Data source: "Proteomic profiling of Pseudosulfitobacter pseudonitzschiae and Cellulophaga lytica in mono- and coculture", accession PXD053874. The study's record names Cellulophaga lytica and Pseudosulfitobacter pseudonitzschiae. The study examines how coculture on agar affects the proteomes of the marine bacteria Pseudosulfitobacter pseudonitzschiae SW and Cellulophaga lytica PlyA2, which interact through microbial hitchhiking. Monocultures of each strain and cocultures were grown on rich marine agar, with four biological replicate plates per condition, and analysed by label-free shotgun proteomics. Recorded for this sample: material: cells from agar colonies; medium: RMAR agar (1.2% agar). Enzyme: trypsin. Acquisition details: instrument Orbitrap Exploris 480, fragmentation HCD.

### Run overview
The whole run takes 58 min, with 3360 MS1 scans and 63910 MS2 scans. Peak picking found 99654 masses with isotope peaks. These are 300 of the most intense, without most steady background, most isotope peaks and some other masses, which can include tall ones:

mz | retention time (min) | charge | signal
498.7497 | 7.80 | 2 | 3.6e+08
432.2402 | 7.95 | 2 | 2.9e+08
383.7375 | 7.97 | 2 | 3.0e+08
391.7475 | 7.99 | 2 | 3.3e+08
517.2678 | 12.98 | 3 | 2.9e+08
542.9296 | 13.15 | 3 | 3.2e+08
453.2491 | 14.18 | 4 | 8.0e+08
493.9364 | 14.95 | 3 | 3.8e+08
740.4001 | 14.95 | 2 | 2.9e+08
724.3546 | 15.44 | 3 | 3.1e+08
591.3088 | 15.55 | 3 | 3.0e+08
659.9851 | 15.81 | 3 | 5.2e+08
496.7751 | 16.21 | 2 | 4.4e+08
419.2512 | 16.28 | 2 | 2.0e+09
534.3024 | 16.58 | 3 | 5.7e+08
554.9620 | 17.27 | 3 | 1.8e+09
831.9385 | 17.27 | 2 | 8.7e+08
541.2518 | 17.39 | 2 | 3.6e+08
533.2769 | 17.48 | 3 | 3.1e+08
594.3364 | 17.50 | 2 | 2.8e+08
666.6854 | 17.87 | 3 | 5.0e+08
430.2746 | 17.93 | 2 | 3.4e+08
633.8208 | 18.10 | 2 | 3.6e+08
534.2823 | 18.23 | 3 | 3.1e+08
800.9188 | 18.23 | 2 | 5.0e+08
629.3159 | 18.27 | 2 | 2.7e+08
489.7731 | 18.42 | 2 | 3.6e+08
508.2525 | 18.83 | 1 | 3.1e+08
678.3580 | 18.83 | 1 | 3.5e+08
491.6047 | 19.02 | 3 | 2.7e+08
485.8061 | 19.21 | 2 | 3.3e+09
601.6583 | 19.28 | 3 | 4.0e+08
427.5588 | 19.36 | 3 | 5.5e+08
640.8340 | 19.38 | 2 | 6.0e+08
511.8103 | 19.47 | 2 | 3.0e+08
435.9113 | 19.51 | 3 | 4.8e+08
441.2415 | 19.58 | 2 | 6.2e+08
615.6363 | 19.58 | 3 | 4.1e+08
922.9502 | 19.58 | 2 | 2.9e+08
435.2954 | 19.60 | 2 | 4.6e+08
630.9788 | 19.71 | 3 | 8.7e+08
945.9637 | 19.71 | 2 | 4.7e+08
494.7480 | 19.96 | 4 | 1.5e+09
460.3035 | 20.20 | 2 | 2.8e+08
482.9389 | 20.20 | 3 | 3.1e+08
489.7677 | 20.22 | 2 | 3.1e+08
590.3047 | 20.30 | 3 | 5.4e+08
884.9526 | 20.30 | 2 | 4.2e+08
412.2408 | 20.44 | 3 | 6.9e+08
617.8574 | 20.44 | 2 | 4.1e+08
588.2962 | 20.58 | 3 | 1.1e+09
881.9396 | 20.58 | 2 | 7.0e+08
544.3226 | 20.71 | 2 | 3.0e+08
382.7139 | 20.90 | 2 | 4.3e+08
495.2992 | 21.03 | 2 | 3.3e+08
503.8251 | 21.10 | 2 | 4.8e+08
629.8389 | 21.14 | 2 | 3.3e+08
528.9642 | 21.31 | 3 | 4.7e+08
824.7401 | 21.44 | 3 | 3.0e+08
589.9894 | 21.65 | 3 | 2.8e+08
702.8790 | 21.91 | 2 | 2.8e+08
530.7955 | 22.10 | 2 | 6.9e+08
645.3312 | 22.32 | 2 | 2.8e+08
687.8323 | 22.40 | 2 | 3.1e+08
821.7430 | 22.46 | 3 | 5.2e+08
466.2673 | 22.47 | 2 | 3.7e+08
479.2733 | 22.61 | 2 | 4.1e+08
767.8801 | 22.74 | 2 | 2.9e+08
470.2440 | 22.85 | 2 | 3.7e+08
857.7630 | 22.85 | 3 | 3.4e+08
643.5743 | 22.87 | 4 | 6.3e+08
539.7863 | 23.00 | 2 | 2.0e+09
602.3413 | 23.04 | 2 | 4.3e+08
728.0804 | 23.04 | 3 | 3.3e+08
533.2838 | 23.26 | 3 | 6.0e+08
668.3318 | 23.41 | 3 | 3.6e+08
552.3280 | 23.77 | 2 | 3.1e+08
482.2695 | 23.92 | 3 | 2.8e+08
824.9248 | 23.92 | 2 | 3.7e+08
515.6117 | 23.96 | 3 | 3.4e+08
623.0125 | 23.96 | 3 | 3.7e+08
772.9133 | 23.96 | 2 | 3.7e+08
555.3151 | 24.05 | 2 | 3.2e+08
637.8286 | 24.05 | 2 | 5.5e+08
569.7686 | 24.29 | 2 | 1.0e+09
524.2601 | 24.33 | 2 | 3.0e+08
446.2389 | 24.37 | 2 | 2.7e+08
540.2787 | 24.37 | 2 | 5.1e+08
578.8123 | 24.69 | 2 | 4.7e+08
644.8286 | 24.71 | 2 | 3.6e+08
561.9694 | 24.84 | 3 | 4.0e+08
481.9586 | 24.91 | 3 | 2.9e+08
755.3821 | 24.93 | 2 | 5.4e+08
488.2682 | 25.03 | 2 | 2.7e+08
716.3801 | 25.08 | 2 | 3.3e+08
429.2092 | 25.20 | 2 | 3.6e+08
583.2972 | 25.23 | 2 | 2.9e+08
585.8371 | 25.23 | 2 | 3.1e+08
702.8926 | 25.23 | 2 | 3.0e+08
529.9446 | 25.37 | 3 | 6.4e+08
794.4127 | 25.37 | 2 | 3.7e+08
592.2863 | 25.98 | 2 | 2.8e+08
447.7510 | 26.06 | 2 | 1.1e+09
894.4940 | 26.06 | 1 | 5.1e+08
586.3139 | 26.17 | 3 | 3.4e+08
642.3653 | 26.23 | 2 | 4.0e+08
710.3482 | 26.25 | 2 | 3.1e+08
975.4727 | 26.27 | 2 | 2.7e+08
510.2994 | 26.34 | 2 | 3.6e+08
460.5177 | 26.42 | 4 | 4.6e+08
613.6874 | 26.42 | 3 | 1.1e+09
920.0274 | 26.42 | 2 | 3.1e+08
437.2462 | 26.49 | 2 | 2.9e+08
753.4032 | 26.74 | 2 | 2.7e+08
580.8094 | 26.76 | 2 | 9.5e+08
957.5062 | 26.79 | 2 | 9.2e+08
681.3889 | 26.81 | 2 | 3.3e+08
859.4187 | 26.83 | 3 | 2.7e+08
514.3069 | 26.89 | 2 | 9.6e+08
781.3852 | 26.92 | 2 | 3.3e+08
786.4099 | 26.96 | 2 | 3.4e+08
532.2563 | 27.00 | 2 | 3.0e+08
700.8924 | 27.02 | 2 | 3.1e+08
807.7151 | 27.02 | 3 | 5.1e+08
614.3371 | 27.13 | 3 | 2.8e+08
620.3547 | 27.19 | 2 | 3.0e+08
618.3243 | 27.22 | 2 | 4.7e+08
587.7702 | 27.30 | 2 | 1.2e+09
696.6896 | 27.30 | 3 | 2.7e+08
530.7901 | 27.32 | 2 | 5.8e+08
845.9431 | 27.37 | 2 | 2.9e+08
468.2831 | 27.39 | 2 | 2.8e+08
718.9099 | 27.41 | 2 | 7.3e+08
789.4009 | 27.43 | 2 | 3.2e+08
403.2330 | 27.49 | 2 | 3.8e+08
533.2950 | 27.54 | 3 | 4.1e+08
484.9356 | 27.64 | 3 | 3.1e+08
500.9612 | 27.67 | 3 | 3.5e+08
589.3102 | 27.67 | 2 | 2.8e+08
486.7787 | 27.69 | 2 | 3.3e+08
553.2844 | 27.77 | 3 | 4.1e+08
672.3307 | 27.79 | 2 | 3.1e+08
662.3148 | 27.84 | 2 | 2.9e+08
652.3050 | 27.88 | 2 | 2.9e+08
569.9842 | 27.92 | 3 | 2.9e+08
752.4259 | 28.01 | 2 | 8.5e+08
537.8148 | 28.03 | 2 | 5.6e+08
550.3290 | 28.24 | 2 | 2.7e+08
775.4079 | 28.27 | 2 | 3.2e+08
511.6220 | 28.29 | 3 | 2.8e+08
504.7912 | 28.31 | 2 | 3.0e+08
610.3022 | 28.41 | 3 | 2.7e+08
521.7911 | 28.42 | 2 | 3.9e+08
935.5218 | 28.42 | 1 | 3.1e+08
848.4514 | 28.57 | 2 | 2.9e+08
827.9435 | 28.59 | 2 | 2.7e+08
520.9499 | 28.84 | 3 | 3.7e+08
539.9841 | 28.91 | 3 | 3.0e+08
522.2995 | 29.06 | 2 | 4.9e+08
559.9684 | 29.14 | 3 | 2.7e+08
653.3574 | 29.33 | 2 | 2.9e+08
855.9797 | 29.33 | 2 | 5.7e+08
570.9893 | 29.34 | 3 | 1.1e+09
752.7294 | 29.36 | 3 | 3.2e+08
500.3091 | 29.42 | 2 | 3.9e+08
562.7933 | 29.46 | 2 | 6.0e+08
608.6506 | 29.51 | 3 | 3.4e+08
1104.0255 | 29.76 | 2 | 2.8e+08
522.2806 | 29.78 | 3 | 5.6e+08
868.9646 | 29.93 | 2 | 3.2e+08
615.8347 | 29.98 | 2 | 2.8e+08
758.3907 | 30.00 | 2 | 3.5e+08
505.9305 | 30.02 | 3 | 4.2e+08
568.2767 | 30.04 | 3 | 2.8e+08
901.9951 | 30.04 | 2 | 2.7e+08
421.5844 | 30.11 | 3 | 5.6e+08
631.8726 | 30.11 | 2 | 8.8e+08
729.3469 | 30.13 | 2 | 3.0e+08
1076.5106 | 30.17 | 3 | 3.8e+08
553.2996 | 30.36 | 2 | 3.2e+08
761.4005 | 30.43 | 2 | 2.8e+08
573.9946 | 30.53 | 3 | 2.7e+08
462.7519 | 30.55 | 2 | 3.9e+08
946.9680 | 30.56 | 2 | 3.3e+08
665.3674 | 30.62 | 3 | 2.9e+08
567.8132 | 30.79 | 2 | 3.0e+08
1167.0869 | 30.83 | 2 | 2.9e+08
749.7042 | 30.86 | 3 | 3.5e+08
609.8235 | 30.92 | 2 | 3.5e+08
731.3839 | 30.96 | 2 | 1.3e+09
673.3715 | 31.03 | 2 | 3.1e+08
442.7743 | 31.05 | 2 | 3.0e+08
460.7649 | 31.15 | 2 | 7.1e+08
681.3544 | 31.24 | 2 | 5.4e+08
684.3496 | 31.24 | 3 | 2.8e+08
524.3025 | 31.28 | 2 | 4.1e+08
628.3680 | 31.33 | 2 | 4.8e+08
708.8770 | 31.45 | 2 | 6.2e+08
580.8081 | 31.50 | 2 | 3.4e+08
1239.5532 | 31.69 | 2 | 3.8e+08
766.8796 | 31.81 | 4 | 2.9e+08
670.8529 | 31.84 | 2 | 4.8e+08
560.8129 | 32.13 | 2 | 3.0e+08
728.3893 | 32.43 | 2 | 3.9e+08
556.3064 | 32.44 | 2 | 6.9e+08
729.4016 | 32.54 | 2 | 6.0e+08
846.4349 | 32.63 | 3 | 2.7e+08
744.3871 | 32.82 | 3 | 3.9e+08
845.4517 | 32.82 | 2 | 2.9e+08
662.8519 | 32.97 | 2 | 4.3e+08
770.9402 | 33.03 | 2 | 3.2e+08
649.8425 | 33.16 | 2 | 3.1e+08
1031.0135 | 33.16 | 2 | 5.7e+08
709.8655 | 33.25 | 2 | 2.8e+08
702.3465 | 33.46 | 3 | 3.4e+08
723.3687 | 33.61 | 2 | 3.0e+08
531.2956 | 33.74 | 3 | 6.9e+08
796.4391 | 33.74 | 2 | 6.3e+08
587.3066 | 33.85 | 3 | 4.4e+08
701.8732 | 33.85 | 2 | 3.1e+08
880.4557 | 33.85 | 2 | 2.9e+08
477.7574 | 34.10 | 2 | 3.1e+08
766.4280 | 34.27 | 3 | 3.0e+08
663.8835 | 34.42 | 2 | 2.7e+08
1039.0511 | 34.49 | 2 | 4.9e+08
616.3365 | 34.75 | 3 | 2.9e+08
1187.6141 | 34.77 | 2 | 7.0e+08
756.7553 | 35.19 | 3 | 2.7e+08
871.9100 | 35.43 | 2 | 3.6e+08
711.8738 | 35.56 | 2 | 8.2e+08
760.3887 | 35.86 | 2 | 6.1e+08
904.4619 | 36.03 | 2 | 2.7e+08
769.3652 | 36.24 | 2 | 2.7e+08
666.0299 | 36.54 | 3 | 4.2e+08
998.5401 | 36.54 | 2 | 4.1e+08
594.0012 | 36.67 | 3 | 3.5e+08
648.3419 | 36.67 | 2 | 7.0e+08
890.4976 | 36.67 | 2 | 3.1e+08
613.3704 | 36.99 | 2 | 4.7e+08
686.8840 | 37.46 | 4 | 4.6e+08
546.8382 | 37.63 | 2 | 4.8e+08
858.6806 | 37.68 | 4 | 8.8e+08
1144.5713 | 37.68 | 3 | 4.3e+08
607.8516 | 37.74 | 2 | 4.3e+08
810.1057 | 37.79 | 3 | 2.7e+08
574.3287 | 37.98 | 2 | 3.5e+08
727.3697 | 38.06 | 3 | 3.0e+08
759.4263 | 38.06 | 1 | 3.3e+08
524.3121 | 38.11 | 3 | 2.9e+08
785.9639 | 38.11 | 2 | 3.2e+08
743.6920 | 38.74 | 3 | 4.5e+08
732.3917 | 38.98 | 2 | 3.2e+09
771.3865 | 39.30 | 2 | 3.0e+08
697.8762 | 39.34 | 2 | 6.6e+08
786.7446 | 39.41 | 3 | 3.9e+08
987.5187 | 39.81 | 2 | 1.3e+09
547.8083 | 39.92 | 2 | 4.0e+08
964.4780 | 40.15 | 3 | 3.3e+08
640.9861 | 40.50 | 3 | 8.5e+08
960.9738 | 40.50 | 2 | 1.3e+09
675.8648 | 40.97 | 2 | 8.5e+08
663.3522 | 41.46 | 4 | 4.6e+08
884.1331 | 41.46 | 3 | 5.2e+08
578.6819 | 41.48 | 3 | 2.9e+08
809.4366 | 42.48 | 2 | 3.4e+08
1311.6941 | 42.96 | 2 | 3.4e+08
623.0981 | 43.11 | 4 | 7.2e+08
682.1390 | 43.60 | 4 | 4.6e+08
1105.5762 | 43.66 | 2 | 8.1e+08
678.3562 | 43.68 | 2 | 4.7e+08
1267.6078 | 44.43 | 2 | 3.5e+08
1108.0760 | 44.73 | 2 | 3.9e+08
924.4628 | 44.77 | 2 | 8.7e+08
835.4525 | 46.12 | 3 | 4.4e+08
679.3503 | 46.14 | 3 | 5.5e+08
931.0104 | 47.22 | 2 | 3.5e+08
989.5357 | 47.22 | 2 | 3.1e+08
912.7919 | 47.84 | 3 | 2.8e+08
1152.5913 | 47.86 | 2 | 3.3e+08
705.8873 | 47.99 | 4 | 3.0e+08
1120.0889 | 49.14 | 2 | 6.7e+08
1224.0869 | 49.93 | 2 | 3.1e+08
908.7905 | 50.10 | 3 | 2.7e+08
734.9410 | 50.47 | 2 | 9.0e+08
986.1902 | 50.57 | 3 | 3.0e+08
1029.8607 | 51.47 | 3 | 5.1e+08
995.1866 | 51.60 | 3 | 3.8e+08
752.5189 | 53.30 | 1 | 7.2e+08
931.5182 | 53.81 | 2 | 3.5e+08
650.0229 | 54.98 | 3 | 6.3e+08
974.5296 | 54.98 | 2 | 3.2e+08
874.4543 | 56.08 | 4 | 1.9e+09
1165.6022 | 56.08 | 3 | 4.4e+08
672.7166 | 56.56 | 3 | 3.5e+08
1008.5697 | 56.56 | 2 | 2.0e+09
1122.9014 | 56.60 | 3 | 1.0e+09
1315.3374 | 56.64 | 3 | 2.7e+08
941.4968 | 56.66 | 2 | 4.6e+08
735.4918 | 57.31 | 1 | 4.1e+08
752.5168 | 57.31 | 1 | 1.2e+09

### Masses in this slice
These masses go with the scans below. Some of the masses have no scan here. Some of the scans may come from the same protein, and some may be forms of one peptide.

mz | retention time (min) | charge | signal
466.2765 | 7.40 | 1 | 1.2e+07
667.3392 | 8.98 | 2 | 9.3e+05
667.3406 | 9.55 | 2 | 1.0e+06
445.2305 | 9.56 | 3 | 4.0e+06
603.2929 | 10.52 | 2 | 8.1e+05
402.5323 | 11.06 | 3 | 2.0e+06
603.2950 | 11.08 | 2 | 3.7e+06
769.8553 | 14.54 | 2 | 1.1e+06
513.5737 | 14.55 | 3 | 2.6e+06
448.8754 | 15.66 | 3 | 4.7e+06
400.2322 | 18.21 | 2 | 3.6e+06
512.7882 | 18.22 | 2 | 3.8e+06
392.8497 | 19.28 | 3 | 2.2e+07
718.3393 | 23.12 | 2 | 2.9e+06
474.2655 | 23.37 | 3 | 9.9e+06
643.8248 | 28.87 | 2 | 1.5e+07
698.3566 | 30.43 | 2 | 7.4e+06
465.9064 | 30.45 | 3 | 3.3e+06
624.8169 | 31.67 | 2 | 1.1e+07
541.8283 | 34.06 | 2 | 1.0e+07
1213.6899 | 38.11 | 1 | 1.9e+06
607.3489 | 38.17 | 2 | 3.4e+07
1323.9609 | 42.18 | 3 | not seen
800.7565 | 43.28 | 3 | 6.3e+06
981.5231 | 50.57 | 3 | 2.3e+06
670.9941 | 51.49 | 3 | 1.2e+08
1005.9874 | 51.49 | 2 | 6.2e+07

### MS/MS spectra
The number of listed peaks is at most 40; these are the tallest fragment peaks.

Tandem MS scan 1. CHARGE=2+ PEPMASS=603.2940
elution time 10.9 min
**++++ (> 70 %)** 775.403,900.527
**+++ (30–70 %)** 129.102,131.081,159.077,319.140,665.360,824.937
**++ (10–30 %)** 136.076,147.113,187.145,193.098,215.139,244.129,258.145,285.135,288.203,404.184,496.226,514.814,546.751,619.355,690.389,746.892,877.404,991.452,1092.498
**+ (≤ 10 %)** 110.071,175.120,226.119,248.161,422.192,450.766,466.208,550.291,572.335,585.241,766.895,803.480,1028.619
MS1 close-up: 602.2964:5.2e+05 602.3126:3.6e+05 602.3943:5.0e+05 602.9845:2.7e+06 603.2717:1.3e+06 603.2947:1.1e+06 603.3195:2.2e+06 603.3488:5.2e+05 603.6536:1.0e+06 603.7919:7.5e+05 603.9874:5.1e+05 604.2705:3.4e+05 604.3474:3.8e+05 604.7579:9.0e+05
Candidate peptides:
* ITNGDKDWEK: 90%
Source protein: Nicotinamide mononucleotide adenylyltransferase (Celly_2735, F0RAI9)
Labelled peaks: 147.113 (y1), 877.404 (y7), 991.452 (y8), 496.226 (y8^2), 1092.498 (y9), 546.751 (y9^2), 215.139 (b2), 129.102 (y1-18), 258.145 (y2-18), 187.145 (a2)

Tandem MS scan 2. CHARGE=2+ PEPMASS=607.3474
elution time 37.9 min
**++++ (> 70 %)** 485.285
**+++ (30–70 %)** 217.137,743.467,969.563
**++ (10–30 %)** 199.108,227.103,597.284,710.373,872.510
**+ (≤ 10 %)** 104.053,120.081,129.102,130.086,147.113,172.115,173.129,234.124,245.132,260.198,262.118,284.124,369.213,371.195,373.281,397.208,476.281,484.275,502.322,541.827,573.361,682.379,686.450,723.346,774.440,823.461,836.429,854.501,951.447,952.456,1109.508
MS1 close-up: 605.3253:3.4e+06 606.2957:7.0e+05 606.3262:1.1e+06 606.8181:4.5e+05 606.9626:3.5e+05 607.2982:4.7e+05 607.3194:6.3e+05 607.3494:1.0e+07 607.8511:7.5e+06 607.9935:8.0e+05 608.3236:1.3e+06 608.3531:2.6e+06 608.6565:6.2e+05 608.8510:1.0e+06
Candidate peptides:
* MLPEGIAEIIK: 99%
Source protein: Nicotinamide mononucleotide adenylyltransferase (Celly_2735, F0RAI9)
Labelled peaks: 147.113 (y1), 260.198 (y2), 373.281 (y3), 502.322 (y4), 573.361 (y5), 686.450 (y6), 743.467 (y7), 872.510 (y8), 969.563 (y9), 485.285 (y9^2), 541.827 (y10^2), 245.132 (b2), 129.102 (y1-18), 130.086 (y1-17), 854.501 (y8-18), 476.281 (y9-18^2), 217.137 (a2), 199.108 (internal PE-28), 227.103 (internal PE), 284.124 (internal PEG), 371.195 (internal EGIA), 397.208 (internal LPEG), 104.053 (Imm-M)

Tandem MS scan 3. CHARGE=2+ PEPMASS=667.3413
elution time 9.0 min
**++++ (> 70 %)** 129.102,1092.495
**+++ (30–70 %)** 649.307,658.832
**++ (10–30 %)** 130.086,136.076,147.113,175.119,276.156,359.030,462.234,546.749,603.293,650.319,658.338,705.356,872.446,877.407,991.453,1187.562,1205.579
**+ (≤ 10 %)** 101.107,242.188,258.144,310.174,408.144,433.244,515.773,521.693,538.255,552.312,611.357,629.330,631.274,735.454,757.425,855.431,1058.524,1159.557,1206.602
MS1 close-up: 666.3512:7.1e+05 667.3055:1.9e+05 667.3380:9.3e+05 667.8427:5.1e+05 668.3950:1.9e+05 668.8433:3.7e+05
Relative to scan 1, this peptide measures about 128.09 Da heavier. Recurring here: that scan's y1, y7, y8, y9 and y9^2.
Candidate peptides:
* KITNGDKDWEK: 99%
Source protein: Nicotinamide mononucleotide adenylyltransferase (Celly_2735, F0RAI9)
Labelled peaks: 147.113 (y1), 276.156 (y2), 462.234 (y3), 705.356 (y5), 877.407 (y7), 991.453 (y8), 1092.495 (y9), 546.749 (y9^2), 1205.579 (y10), 603.293 (y10^2), 242.188 (b2), 629.330 (b6), 757.425 (b7), 872.446 (b8), 1058.524 (b9), 1187.562 (b10), 129.102 (y1-18), 130.086 (y1-17), 258.144 (y2-18), 101.107 (a1), 658.338 (precursor-18^2), 658.832 (precursor-17^2)

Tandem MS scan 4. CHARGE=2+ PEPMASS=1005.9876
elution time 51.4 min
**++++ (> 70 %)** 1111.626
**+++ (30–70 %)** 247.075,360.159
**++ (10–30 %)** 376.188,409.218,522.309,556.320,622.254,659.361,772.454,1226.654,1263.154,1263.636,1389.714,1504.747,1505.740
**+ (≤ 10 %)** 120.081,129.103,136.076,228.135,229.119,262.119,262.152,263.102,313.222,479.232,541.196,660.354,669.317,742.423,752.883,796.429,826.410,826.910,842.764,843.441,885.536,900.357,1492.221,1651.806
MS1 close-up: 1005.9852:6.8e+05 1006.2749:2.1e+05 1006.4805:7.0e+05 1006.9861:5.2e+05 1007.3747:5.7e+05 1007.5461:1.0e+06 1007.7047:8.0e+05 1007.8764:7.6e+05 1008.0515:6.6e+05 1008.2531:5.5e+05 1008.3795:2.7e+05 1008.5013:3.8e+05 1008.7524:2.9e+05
Candidate peptides:
* MDIFDYDPEILHIFSR: 99%
Source protein: Nicotinamide mononucleotide adenylyltransferase (Celly_2735, F0RAI9)
Labelled peaks: 262.152 (y2), 409.218 (y3), 522.309 (y4), 659.361 (y5), 772.454 (y6), 885.536 (y7), 1111.626 (y9), 556.320 (y9^2), 1226.654 (y10), 1389.714 (y11), 1504.747 (y12), 752.883 (y12^2), 1651.806 (y13), 826.410 (y13^2), 247.075 (b2), 360.159 (b3), 622.254 (b5), 900.357 (b7), 229.119 (internal DI), 263.102 (internal FD), 376.188 (internal DIF), 541.196 (internal FDYD), 120.081 (Imm-F), 136.076 (Imm-Y), 826.910 (y13^2 isotope), 1505.740 (y12 isotope)

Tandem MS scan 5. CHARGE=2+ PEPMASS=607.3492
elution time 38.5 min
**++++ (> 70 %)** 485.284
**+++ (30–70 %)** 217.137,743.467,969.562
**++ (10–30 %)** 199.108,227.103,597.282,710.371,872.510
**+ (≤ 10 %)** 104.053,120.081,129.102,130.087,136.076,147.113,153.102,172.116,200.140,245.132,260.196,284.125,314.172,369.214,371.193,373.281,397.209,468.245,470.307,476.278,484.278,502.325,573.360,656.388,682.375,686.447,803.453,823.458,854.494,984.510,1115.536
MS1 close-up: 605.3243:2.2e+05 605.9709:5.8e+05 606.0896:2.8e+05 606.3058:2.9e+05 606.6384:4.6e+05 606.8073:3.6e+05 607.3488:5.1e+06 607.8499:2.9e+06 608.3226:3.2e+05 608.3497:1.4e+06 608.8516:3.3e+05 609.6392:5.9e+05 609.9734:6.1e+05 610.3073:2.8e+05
Same precursor as scan 2. The peaks in common include scan 2's y3, y4, y5, y6, y7, y8, y9 and y9^2.
Candidate peptides:
* MLPEGIAEIIK: 99%
Source protein: Nicotinamide mononucleotide adenylyltransferase (Celly_2735, F0RAI9)
Labelled peaks: 147.113 (y1), 260.196 (y2), 373.281 (y3), 502.325 (y4), 573.360 (y5), 686.447 (y6), 743.467 (y7), 872.510 (y8), 969.562 (y9), 485.284 (y9^2), 245.132 (b2), 129.102 (y1-18), 130.087 (y1-17), 854.494 (y8-18), 476.278 (y9-18^2), 217.137 (a2), 199.108 (internal PE-28), 227.103 (internal PE), 284.125 (internal PEG), 314.172 (internal IAE), 371.193 (internal EGIA), 397.209 (internal LPEG), 468.245 (internal PEGIA), 104.053 (Imm-M)

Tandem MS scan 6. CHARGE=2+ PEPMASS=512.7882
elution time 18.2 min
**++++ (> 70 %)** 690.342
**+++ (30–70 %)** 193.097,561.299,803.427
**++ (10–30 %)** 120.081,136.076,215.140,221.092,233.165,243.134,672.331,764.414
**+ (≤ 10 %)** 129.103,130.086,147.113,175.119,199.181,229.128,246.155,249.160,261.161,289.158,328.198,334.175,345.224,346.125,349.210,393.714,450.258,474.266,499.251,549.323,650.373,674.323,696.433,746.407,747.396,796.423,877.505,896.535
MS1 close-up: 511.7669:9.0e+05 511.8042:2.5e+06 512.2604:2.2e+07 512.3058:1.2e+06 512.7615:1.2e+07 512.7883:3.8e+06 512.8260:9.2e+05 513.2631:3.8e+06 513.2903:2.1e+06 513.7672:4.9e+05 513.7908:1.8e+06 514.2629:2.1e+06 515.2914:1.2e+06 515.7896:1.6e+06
Candidate peptides:
* FLNTVTTTK: 99%
Source protein: Glycosyl transferase family 2 (Celly_0078, F0RFH1)
Labelled peaks: 147.113 (y1), 349.210 (y3), 450.258 (y4), 549.323 (y5), 650.373 (y6), 764.414 (y7), 877.505 (y8), 261.161 (b2), 129.103 (y1-18), 130.086 (y1-17), 746.407 (y7-18), 747.396 (y7-17), 233.165 (a2), 120.081 (Imm-F)
Probably co-isolated: GYIESEVAR, charge 2, m/z 512.26; its peaks: 175.119 (y1), 221.092 (b2), 246.155 (y2), 334.175 (b3), 345.224 (y3), 474.266 (y4), 561.299 (y5), 690.342 (y6), 803.427 (y7)

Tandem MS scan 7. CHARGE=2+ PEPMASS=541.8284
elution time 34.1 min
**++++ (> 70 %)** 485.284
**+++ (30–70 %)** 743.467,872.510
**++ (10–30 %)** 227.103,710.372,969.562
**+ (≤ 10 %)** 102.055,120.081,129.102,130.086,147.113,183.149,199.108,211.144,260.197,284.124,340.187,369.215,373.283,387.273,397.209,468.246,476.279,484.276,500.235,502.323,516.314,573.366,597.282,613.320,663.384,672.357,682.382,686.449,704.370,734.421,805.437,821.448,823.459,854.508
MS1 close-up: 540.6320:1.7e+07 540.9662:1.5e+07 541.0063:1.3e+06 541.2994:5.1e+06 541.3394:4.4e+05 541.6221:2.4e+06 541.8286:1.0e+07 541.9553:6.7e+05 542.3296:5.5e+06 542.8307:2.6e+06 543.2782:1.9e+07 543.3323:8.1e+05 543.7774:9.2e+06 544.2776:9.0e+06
Against scan 2, this peptide measures about 131.04 Da lighter. The peaks in common include scan 2's y3, y4, y5, y6, y7, y8, y9 and y9^2.
Candidate peptides:
* LPEGIAEIIK: 99%
Source protein: Nicotinamide mononucleotide adenylyltransferase (Celly_2735, F0RAI9)
Labelled peaks: 147.113 (y1), 260.197 (y2), 373.283 (y3), 502.323 (y4), 573.366 (y5), 686.449 (y6), 743.467 (y7), 872.510 (y8), 969.562 (y9), 485.284 (y9^2), 211.144 (b2), 340.187 (b3), 397.209 (b4), 710.372 (b7), 823.459 (b8), 129.102 (y1-18), 130.086 (y1-17), 476.279 (y9-18^2), 183.149 (a2), 369.215 (a4), 682.382 (a7), 199.108 (internal PE-28), 227.103 (internal PE), 284.124 (internal PEG), 468.246 (internal PEGIA), 102.055 (Imm-E)

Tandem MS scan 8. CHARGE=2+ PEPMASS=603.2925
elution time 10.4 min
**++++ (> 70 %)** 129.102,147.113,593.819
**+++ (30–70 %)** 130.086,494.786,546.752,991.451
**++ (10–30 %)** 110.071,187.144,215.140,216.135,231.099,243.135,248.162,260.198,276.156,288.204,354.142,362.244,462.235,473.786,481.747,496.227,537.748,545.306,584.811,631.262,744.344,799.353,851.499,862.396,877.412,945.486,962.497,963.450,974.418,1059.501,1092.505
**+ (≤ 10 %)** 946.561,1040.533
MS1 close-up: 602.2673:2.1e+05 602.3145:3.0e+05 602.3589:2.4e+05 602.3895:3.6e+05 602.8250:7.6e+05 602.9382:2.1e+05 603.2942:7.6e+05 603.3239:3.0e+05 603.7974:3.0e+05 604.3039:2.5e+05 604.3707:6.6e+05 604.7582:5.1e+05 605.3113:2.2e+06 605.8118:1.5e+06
The same precursor as scan 1. The peaks in common include that scan's b2, y1, y7, y8, y8^2, y9 and y9^2.
Candidate peptides:
* ITNGDKDWEK: 99%
Source protein: Nicotinamide mononucleotide adenylyltransferase (Celly_2735, F0RAI9)
Labelled peaks: 147.113 (y1), 276.156 (y2), 462.235 (y3), 877.412 (y7), 991.451 (y8), 496.227 (y8^2), 1092.505 (y9), 546.752 (y9^2), 215.140 (b2), 744.344 (b7), 129.102 (y1-18), 130.086 (y1-17), 974.418 (y8-17), 537.748 (y9-18^2), 187.144 (a2)

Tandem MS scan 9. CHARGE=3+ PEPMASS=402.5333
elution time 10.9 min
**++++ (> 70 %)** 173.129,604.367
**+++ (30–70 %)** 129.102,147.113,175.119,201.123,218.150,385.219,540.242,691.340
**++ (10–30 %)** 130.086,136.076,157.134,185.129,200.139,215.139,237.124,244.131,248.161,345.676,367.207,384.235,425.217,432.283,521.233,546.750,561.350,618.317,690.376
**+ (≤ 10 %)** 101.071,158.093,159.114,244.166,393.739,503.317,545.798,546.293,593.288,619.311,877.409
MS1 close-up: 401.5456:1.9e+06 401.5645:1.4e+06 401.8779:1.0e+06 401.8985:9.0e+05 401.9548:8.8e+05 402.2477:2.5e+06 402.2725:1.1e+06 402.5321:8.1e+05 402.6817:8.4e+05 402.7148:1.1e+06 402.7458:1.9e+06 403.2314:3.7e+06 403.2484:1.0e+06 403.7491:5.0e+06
Same neutral mass as scan 1, in a different charge state and at about the same time. Recurring here: scan 1's b2, y1, y7 and y9^2.
Candidate peptides:
* ITNGDKDWEK: 90%
Source protein: Nicotinamide mononucleotide adenylyltransferase (Celly_2735, F0RAI9)
Labelled peaks: 147.113 (y1), 877.409 (y7), 546.750 (y9^2), 215.139 (b2), 129.102 (y1-18), 130.086 (y1-17), 521.233 (b9-18^2)

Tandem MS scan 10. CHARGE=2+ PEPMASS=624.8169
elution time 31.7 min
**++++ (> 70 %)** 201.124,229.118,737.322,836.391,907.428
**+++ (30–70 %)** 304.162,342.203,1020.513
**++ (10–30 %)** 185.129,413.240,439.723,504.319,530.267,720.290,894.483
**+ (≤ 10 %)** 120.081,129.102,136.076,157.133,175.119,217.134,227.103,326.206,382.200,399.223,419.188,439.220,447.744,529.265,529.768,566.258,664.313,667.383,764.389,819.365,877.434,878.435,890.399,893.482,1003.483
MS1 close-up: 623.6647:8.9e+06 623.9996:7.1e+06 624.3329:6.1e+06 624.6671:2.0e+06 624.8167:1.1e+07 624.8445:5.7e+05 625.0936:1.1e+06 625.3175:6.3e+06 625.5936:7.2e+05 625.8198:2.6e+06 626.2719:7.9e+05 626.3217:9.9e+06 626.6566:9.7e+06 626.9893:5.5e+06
Candidate peptides:
* DILAVNGFDER: 99%
Source protein: Glycosyl transferase family 2 (Celly_0078, F0RFH1)
Labelled peaks: 175.119 (y1), 304.162 (y2), 419.188 (y3), 566.258 (y4), 737.322 (y6), 836.391 (y7), 907.428 (y8), 1020.513 (y9), 229.118 (b2), 342.203 (b3), 413.240 (b4), 720.290 (y6-17), 819.365 (y7-17), 890.399 (y8-17), 1003.483 (y9-17), 201.124 (a2), 157.133 (internal LA-28), 185.129 (internal LA), 120.081 (Imm-F)
Probably co-isolated: IHFHEVNVPEYPLFK, charge 3, m/z 623.66; its peaks: 504.319 (y4), 667.383 (y5), 877.434 (b7), 893.482 (y7)

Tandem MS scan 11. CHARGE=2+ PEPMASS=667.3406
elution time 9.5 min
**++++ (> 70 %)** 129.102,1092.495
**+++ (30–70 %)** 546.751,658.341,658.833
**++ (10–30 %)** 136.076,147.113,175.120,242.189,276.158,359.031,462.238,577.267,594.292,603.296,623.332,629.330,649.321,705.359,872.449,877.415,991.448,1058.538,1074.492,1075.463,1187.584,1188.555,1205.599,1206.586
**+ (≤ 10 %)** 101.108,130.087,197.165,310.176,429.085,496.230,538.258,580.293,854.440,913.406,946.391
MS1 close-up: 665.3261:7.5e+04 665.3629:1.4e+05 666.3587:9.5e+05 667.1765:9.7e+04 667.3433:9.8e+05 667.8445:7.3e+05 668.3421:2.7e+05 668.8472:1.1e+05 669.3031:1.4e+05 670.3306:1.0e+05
Same precursor as scan 3. Recurring here: scan 3's y3, y5, y7, y8, y9, y9^2, y10 and y10^2.
Candidate peptides:
* KITNGDKDWEK: 99%
Source protein: Nicotinamide mononucleotide adenylyltransferase (Celly_2735, F0RAI9)
Labelled peaks: 147.113 (y1), 276.158 (y2), 462.238 (y3), 577.267 (y4), 705.359 (y5), 877.415 (y7), 991.448 (y8), 496.230 (y8^2), 1092.495 (y9), 546.751 (y9^2), 1205.599 (y10), 603.296 (y10^2), 242.189 (b2), 629.330 (b6), 872.449 (b8), 1058.538 (b9), 1187.584 (b10), 594.292 (b10^2), 129.102 (y1-18), 130.087 (y1-17), 1074.492 (y9-18), 1075.463 (y9-17), 1188.555 (y10-17), 854.440 (b8-18), 101.108 (a1), 658.341 (precursor-18^2), 658.833 (precursor-17^2)

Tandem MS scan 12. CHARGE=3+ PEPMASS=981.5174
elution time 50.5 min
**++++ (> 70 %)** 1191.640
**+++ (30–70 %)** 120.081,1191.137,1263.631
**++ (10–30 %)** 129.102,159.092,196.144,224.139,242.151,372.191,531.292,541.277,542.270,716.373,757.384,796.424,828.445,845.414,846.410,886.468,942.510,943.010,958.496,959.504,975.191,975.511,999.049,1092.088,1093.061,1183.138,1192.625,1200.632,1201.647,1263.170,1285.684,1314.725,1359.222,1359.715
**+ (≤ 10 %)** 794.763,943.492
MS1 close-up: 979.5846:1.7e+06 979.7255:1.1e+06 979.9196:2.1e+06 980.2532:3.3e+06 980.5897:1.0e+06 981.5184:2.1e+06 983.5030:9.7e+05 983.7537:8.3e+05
Candidate peptides: unknown

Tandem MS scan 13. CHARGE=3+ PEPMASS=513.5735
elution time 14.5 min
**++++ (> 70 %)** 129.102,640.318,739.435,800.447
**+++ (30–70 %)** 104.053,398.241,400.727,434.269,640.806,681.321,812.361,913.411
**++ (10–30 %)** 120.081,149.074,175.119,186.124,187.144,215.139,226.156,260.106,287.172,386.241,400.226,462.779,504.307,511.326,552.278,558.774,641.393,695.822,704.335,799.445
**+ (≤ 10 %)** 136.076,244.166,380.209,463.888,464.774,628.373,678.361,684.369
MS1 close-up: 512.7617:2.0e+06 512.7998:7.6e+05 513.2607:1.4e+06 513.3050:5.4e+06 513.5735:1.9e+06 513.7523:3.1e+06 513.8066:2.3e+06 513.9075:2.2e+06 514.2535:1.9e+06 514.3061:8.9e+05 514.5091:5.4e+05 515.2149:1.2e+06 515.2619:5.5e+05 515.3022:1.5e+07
Candidate peptides:
* MQYGGQDRELGER: 85%
* anything else: 15%
Source protein: Glycosyl transferase family 2 (Celly_0078, F0RFH1)
Labelled peaks: 175.119 (y1), 380.209 (y6^2), 558.774 (y10^2), 704.335 (y12^2), 260.106 (b2), 695.822 (y12-17^2), 104.053 (Imm-M), 136.076 (Imm-Y)
Probably co-isolated: TGKVELPGPK, charge 2, m/z 513.30; its peaks: 244.166 (y2), 287.172 (b3), 386.241 (b4), 398.241 (y4), 511.326 (y5), 739.435 (y7)

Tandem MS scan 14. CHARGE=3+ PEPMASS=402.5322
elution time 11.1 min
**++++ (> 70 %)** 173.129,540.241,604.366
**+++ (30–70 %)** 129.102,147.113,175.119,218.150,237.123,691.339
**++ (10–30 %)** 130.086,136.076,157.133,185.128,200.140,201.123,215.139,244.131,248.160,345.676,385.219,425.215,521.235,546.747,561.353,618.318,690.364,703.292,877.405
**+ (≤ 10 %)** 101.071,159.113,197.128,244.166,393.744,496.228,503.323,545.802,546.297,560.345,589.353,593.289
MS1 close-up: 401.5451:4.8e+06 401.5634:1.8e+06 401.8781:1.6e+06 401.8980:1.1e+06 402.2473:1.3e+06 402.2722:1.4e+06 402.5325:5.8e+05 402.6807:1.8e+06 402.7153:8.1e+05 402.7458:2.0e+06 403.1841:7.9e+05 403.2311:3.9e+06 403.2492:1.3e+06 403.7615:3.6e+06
Same neutral mass as scan 1, in a different charge state and at about the same time. The peaks in common include that scan's b2, y1, y7, y8^2 and y9^2.
Candidate peptides:
* ITNGDKDWEK: 90%
Source protein: Nicotinamide mononucleotide adenylyltransferase (Celly_2735, F0RAI9)
Labelled peaks: 147.113 (y1), 877.405 (y7), 496.228 (y8^2), 546.747 (y9^2), 215.139 (b2), 129.102 (y1-18), 130.086 (y1-17), 197.128 (b2-18), 521.235 (b9-18^2)

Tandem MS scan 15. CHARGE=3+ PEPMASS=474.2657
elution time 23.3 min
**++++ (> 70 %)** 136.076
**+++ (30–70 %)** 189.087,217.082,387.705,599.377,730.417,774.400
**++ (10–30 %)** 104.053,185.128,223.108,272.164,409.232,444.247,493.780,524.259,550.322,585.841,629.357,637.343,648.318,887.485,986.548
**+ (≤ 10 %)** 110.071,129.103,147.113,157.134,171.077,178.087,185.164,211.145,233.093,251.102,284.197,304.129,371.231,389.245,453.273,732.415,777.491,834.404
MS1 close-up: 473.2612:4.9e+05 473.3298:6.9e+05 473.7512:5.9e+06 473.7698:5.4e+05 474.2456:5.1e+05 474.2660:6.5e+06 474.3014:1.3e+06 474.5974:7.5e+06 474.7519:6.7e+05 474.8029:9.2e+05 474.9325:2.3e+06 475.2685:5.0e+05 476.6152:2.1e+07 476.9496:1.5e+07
Candidate peptides:
* YSAIVIHLDHPR: 90%
Source protein: Glycosyl transferase family 2 (Celly_0078, F0RFH1)
Labelled peaks: 409.232 (y3), 524.259 (y4), 637.343 (y5), 774.400 (y6), 387.705 (y6^2), 887.485 (y7), 444.247 (y7^2), 986.548 (y8), 493.780 (y8^2), 550.322 (y9^2), 585.841 (y10^2), 629.357 (y11^2), 251.102 (b2), 233.093 (b2-18), 304.129 (b3-18), 223.108 (a2), 157.134 (internal AI-28), 185.128 (internal AI), 284.197 (internal AIV), 371.231 (internal SAIV), 110.071 (Imm-H), 136.076 (Imm-Y)

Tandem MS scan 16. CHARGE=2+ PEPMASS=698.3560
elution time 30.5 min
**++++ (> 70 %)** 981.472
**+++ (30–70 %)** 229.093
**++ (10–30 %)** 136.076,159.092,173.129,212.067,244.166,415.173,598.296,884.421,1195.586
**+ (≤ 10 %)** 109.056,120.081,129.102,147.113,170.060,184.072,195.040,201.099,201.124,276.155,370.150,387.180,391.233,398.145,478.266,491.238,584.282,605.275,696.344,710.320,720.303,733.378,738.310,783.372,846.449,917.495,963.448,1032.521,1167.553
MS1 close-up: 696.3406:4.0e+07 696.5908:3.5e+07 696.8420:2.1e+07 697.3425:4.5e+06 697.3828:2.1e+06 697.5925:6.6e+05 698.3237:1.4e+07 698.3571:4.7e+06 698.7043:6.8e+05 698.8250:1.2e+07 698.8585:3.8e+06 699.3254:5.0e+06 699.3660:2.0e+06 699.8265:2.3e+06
Candidate peptides:
* SIYDAIKEAEEK: 99%
Source protein: Uncharacterized protein (Celly_1420, F0RHY3)
Labelled peaks: 147.113 (y1), 276.155 (y2), 605.275 (y5), 733.378 (y6), 846.449 (y7), 917.495 (y8), 1032.521 (y9), 1195.586 (y10), 598.296 (y10^2), 201.124 (b2), 129.102 (y1-18), 173.129 (a2), 136.076 (Imm-Y)
Probably co-isolated: NNWPTSSMSFPK, charge 2, m/z 698.32; its peaks: 229.093 (b2), 244.166 (y2), 391.233 (y3), 415.173 (b3), 478.266 (y4), 783.372 (y7), 884.421 (y8), 981.472 (y9), 1167.553 (y10)

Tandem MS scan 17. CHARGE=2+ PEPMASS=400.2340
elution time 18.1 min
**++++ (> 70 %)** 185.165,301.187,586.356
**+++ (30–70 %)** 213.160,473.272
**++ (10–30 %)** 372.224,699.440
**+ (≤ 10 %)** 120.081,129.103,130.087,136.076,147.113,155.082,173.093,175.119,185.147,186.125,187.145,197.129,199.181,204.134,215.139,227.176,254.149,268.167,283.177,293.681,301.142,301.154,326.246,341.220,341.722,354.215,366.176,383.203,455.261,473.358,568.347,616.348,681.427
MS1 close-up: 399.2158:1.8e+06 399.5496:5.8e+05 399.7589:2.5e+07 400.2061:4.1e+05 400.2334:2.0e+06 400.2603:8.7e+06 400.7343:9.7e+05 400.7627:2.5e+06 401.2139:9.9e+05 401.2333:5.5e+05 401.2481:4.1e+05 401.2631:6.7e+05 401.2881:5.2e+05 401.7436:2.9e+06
Candidate peptides: none found
Part of the spectrum fits: VLLTAPGK, charge 2, m/z 399.76; its peaks: 147.113 (y1), 204.134 (y2), 213.160 (b2), 301.187 (y3), 326.246 (b3), 372.224 (y4), 473.272 (y5), 586.356 (y6), 699.440 (y7)

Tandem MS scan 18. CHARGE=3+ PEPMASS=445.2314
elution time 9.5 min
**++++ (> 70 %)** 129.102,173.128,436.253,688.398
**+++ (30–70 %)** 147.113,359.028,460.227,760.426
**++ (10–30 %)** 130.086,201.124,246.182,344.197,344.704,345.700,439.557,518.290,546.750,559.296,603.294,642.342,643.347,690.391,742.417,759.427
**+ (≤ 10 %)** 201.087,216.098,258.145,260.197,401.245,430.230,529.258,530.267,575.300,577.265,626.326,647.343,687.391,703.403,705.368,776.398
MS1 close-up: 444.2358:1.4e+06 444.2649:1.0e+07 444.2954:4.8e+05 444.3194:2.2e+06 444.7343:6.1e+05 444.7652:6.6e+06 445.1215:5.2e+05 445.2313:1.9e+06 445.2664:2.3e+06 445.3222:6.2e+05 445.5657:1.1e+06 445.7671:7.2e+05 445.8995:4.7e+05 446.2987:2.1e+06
Same neutral mass as scan 3, in a different charge state and at about the same time. Recurring here: that scan's y1, y5, y9^2 and y10^2.
Candidate peptides:
* KITNGDKDWEK: 90%
Source protein: Nicotinamide mononucleotide adenylyltransferase (Celly_2735, F0RAI9)
Labelled peaks: 147.113 (y1), 577.265 (y4), 705.368 (y5), 546.750 (y9^2), 603.294 (y10^2), 129.102 (y1-18), 130.086 (y1-17), 258.145 (y2-18), 439.557 (precursor-17^3)

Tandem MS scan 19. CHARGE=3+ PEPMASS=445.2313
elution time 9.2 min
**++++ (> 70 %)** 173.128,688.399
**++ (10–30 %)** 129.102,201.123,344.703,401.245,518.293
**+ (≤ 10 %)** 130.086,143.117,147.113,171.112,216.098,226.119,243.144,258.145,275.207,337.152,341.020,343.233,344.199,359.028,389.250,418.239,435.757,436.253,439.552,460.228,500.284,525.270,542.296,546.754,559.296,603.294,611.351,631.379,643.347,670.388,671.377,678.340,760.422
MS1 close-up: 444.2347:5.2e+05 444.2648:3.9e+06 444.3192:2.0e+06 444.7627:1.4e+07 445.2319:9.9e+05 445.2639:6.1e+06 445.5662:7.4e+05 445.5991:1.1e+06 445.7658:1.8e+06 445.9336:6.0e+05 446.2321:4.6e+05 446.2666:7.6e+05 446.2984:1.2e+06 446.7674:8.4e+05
Same precursor as scan 18 and at about the same time. Shared peaks include that scan's y1, y9^2 and y10^2.
Candidate peptides:
* KITNGDKDWEK: 90%
Source protein: Nicotinamide mononucleotide adenylyltransferase (Celly_2735, F0RAI9)
Labelled peaks: 147.113 (y1), 546.754 (y9^2), 603.294 (y10^2), 343.233 (b3), 129.102 (y1-18), 130.086 (y1-17), 258.145 (y2-18), 439.552 (precursor-17^3)
Probably co-isolated: SLGIENKK, charge 2, m/z 444.76; its peaks: 201.123 (b2), 275.207 (y2), 389.250 (y3), 518.293 (y4), 631.379 (y5), 688.399 (y6)

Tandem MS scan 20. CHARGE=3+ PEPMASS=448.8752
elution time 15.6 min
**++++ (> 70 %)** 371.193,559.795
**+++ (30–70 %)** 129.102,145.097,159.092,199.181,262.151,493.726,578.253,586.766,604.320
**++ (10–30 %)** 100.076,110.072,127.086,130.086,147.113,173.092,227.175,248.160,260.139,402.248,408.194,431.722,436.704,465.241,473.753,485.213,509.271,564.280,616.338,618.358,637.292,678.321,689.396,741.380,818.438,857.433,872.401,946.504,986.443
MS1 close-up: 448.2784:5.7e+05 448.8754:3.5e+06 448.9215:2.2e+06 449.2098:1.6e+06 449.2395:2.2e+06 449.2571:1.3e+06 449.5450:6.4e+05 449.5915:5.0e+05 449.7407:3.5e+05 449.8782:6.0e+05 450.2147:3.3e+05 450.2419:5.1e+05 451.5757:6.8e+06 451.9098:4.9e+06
Candidate peptides:
* ATWNGHNSSGWK: 99%
Source protein: Glycosyl transferase family 2 (Celly_0078, F0RFH1)
Labelled peaks: 147.113 (y1), 564.280 (y5), 678.321 (y6), 408.194 (y7^2), 872.401 (y8), 436.704 (y8^2), 986.443 (y9), 493.726 (y9^2), 586.766 (y10^2), 637.292 (y11^2), 173.092 (b2), 129.102 (y1-18), 130.086 (y1-17), 485.213 (y9-17^2), 578.253 (y10-17^2), 145.097 (a2), 110.072 (Imm-H), 159.092 (Imm-W)

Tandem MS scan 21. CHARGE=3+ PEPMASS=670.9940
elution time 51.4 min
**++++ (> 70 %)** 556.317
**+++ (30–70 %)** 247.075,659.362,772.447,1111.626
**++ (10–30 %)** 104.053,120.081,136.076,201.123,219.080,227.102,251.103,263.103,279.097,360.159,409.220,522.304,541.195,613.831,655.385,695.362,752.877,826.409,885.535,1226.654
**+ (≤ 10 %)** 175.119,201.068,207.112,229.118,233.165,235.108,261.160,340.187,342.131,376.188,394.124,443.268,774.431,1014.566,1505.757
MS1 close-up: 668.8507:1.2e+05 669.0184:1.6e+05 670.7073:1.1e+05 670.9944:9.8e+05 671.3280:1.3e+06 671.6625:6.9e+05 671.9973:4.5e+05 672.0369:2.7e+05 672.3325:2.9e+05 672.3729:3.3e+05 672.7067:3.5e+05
Same neutral mass as scan 4, at another charge and at about the same time. Shared peaks include that scan's y5, y6, y7, y9, y9^2, y10, y12^2 and y13^2.
Candidate peptides:
* MDIFDYDPEILHIFSR: 99%
Source protein: Nicotinamide mononucleotide adenylyltransferase (Celly_2735, F0RAI9)
Labelled peaks: 175.119 (y1), 409.220 (y3), 522.304 (y4), 659.362 (y5), 772.447 (y6), 885.535 (y7), 443.268 (y7^2), 1014.566 (y8), 1111.626 (y9), 556.317 (y9^2), 1226.654 (y10), 613.831 (y10^2), 695.362 (y11^2), 752.877 (y12^2), 826.409 (y13^2), 247.075 (b2), 360.159 (b3), 219.080 (a2), 201.123 (internal DI-28), 207.112 (internal FS-28), 227.102 (internal PE), 229.118 (internal DI), 233.165 (internal IF-28), 235.108 (internal FS), 251.103 (internal DY-28), 261.160 (internal IF), 263.103 (internal FD), 279.097 (internal DY), 340.187 (internal PEI), 342.131 (internal DPE), 376.188 (internal DIF), 394.124 (internal DYD), 541.195 (internal FDYD), 104.053 (Imm-M), 120.081 (Imm-F), 136.076 (Imm-Y)

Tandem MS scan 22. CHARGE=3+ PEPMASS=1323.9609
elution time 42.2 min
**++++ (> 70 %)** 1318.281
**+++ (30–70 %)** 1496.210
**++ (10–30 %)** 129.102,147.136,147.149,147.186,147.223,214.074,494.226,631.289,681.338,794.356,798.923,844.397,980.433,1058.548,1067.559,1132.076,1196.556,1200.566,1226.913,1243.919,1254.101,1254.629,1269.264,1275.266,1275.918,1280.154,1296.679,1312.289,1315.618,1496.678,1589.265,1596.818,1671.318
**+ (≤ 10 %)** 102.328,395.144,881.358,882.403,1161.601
Candidate peptides: unidentified

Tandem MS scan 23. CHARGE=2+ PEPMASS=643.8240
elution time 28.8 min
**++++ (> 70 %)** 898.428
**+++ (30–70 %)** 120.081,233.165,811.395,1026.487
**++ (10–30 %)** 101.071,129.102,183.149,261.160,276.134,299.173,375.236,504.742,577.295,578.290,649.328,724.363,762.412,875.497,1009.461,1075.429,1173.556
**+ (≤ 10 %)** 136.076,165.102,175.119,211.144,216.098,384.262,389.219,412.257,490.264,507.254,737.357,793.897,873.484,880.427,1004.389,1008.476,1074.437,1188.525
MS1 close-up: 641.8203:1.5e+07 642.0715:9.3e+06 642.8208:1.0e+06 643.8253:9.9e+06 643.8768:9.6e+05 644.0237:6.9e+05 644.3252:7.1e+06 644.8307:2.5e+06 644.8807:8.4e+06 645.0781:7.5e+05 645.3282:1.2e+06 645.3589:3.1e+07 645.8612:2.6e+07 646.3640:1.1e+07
Candidate peptides:
* LFQTYGTEEAK: 40%
* anything else: 60%
Source protein: Inner membrane-spanning protein YciB (yciB, A0A9Q2NHU9, Pseudosulfitobacter pseudonitzschiae), if the peptide is right
Labelled peaks: 898.428 (y8), 1026.487 (y9), 1173.556 (y10), 261.160 (b2), 389.219 (b3), 490.264 (b4), 811.395 (b7), 129.102 (y1-18), 1008.476 (y9-18), 1009.461 (y9-17), 504.742 (y9-18^2), 233.165 (a2), 276.134 (internal FQ), 101.071 (Imm-Q), 120.081 (Imm-F), 136.076 (Imm-Y)

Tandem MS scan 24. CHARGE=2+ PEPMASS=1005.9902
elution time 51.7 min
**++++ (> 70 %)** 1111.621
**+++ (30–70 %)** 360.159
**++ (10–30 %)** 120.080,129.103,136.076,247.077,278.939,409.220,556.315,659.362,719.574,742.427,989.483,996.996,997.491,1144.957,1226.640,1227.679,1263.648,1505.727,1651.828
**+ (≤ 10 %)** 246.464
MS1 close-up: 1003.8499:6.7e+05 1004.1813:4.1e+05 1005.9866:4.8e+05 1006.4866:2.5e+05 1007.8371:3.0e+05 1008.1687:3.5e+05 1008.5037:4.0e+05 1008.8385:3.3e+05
The same precursor as scan 4 and at about the same time. Recurring here: scan 4's b2, b3, y3, y5, y9, y9^2, y10 and y13.
Candidate peptides:
* MDIFDYDPEILHIFSR: 90%
Source protein: Nicotinamide mononucleotide adenylyltransferase (Celly_2735, F0RAI9)
Labelled peaks: 409.220 (y3), 659.362 (y5), 1111.621 (y9), 556.315 (y9^2), 1226.640 (y10), 1651.828 (y13), 247.077 (b2), 360.159 (b3), 996.996 (precursor-18^2), 997.491 (precursor-17^2), 120.080 (Imm-F), 136.076 (Imm-Y)

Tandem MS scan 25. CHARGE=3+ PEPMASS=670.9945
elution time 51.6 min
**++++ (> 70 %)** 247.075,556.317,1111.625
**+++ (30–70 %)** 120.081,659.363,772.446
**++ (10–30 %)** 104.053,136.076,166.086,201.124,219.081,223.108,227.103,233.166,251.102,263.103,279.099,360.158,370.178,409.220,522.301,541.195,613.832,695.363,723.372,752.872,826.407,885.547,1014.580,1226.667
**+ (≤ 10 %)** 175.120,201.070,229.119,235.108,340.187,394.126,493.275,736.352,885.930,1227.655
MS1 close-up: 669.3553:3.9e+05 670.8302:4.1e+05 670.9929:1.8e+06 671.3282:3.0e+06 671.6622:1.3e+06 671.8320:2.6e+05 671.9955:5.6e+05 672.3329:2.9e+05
The same neutral mass as scan 4, in a different charge state and at about the same time. The peaks in common include that scan's y4, y5, y6, y9, y9^2, y10, y12^2 and y13^2.
Candidate peptides:
* MDIFDYDPEILHIFSR: 99%
Source protein: Nicotinamide mononucleotide adenylyltransferase (Celly_2735, F0RAI9)
Labelled peaks: 175.120 (y1), 409.220 (y3), 522.301 (y4), 659.363 (y5), 772.446 (y6), 1014.580 (y8), 1111.625 (y9), 556.317 (y9^2), 1226.667 (y10), 613.832 (y10^2), 695.363 (y11^2), 752.872 (y12^2), 826.407 (y13^2), 247.075 (b2), 360.158 (b3), 219.081 (a2), 201.124 (internal DI-28), 227.103 (internal PE), 229.119 (internal DI), 235.108 (internal FS), 251.102 (internal DY-28), 263.103 (internal FD), 279.099 (internal DY), 340.187 (internal PEI), 394.126 (internal DYD), 493.275 (internal EILH), 541.195 (internal FDYD), 104.053 (Imm-M), 120.081 (Imm-F), 136.076 (Imm-Y)

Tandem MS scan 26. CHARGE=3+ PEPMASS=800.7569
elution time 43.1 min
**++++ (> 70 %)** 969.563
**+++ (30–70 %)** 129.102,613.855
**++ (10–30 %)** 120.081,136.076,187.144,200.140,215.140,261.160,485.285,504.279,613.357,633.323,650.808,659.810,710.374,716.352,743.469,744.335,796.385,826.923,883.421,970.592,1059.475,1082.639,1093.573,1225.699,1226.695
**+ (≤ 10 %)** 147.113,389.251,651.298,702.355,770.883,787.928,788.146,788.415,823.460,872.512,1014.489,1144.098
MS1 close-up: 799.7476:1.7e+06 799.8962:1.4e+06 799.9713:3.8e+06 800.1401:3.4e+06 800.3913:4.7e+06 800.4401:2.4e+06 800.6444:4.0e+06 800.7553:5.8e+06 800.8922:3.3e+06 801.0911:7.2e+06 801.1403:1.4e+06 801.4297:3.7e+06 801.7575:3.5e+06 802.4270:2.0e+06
Relative to scan 5, the neutral mass is about 1186.57 Da heavier. Shared peaks include scan 5's y1, y7, y8, y9 and y9^2.
Candidate peptides:
* ITNGDKDWEKMLPEGIAEIIK: 90%
Source protein: Nicotinamide mononucleotide adenylyltransferase (Celly_2735, F0RAI9)
Labelled peaks: 147.113 (y1), 187.144 (y3^2), 743.469 (y7), 872.512 (y8), 969.563 (y9), 485.285 (y9^2), 1082.639 (y10), 1093.573 (y19^2), 1144.098 (y20^2), 215.140 (b2), 1059.475 (b9), 659.810 (b11^2), 716.352 (b12^2), 1014.489 (b18^2), 129.102 (y1-18), 650.808 (b11-18^2), 651.298 (b11-17^2)

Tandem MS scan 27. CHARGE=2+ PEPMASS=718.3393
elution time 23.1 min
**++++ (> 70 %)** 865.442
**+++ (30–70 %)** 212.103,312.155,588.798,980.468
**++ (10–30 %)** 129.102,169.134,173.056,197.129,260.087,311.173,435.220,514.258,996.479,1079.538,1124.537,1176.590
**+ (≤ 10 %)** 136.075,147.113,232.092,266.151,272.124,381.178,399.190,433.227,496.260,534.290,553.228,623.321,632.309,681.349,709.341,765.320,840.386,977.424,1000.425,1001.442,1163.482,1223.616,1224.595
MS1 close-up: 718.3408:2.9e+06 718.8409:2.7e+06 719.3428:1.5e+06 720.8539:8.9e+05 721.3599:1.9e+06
Candidate peptides:
* DGSPVDPSFVSNSK: 99%
Source protein: Uncharacterized protein (Celly_1420, F0RHY3)
Labelled peaks: 147.113 (y1), 435.220 (y4), 534.290 (y5), 865.442 (y8), 433.227 (y8^2), 980.468 (y9), 1079.538 (y10), 1176.590 (y11), 588.798 (y11^2), 632.309 (y12^2), 173.056 (b2), 260.087 (b3), 129.102 (y1-18), 553.228 (b6-18), 232.092 (a3), 169.134 (internal PV-28), 197.129 (internal PV), 312.155 (internal PVD), 399.190 (internal SPVD)

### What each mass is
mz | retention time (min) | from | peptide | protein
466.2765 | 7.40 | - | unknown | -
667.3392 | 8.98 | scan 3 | KITNGDKDWEK | Nicotinamide mononucleotide adenylyltransferase (F0RAI9)
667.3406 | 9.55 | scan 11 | KITNGDKDWEK | Nicotinamide mononucleotide adenylyltransferase (F0RAI9)
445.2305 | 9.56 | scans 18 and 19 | KITNGDKDWEK | Nicotinamide mononucleotide adenylyltransferase (F0RAI9)
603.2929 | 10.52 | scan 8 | ITNGDKDWEK | Nicotinamide mononucleotide adenylyltransferase (F0RAI9)
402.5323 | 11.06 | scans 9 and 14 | ITNGDKDWEK | Nicotinamide mononucleotide adenylyltransferase (F0RAI9)
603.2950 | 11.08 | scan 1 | ITNGDKDWEK | Nicotinamide mononucleotide adenylyltransferase (F0RAI9)
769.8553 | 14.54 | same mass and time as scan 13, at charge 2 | MQYGGQDRELGER | Glycosyl transferase family 2 (F0RFH1)
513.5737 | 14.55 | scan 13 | MQYGGQDRELGER | Glycosyl transferase family 2 (F0RFH1)
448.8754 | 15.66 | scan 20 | ATWNGHNSSGWK | Glycosyl transferase family 2 (F0RFH1)
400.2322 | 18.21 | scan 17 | unknown | -
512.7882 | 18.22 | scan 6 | FLNTVTTTK | Glycosyl transferase family 2 (F0RFH1)
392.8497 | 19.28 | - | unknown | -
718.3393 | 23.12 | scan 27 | DGSPVDPSFVSNSK | Uncharacterized protein (F0RHY3)
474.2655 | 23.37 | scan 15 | YSAIVIHLDHPR | Glycosyl transferase family 2 (F0RFH1)
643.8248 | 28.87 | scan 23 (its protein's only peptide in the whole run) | LFQTYGTEEAK (only a guess) | yciB, if the peptide is right (rests on one peptide)
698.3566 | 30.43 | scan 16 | SIYDAIKEAEEK | Uncharacterized protein (F0RHY3)
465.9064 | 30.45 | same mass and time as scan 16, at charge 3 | SIYDAIKEAEEK | Uncharacterized protein (F0RHY3)
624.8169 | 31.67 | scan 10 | DILAVNGFDER | Glycosyl transferase family 2 (F0RFH1)
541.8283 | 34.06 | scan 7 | LPEGIAEIIK | Nicotinamide mononucleotide adenylyltransferase (F0RAI9)
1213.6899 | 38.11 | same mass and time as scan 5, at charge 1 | MLPEGIAEIIK | Nicotinamide mononucleotide adenylyltransferase (F0RAI9)
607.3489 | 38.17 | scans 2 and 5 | MLPEGIAEIIK | Nicotinamide mononucleotide adenylyltransferase (F0RAI9)
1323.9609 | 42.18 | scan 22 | unknown | -
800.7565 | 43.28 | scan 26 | ITNGDKDWEKMLPEGIAEIIK | Nicotinamide mononucleotide adenylyltransferase (F0RAI9)
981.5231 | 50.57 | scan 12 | unknown | -
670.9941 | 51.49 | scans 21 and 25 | MDIFDYDPEILHIFSR | Nicotinamide mononucleotide adenylyltransferase (F0RAI9)
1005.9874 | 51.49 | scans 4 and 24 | MDIFDYDPEILHIFSR | Nicotinamide mononucleotide adenylyltransferase (F0RAI9)

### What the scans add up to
- Scans 1, 2, 3, 4, 5, 7, 8, 9, 11, 14, 18, 19, 21, 24, 25 and 26: 6 peptides of Nicotinamide mononucleotide adenylyltransferase (Celly_2735, F0RAI9). These scans cover residues 428-443 and 448-469 of its 481 residues.
- Scans 6, 10, 13, 15 and 20: 5 peptides of Glycosyl transferase family 2 (Celly_0078, F0RFH1). These scans cover residues 171-191, 193-216 and 229-240 of its 273 residues.
- Scans 16 and 27: 2 peptides of Uncharacterized protein (Celly_1420, F0RHY3). These scans cover residues 225-236 and 262-275 of its 487 residues.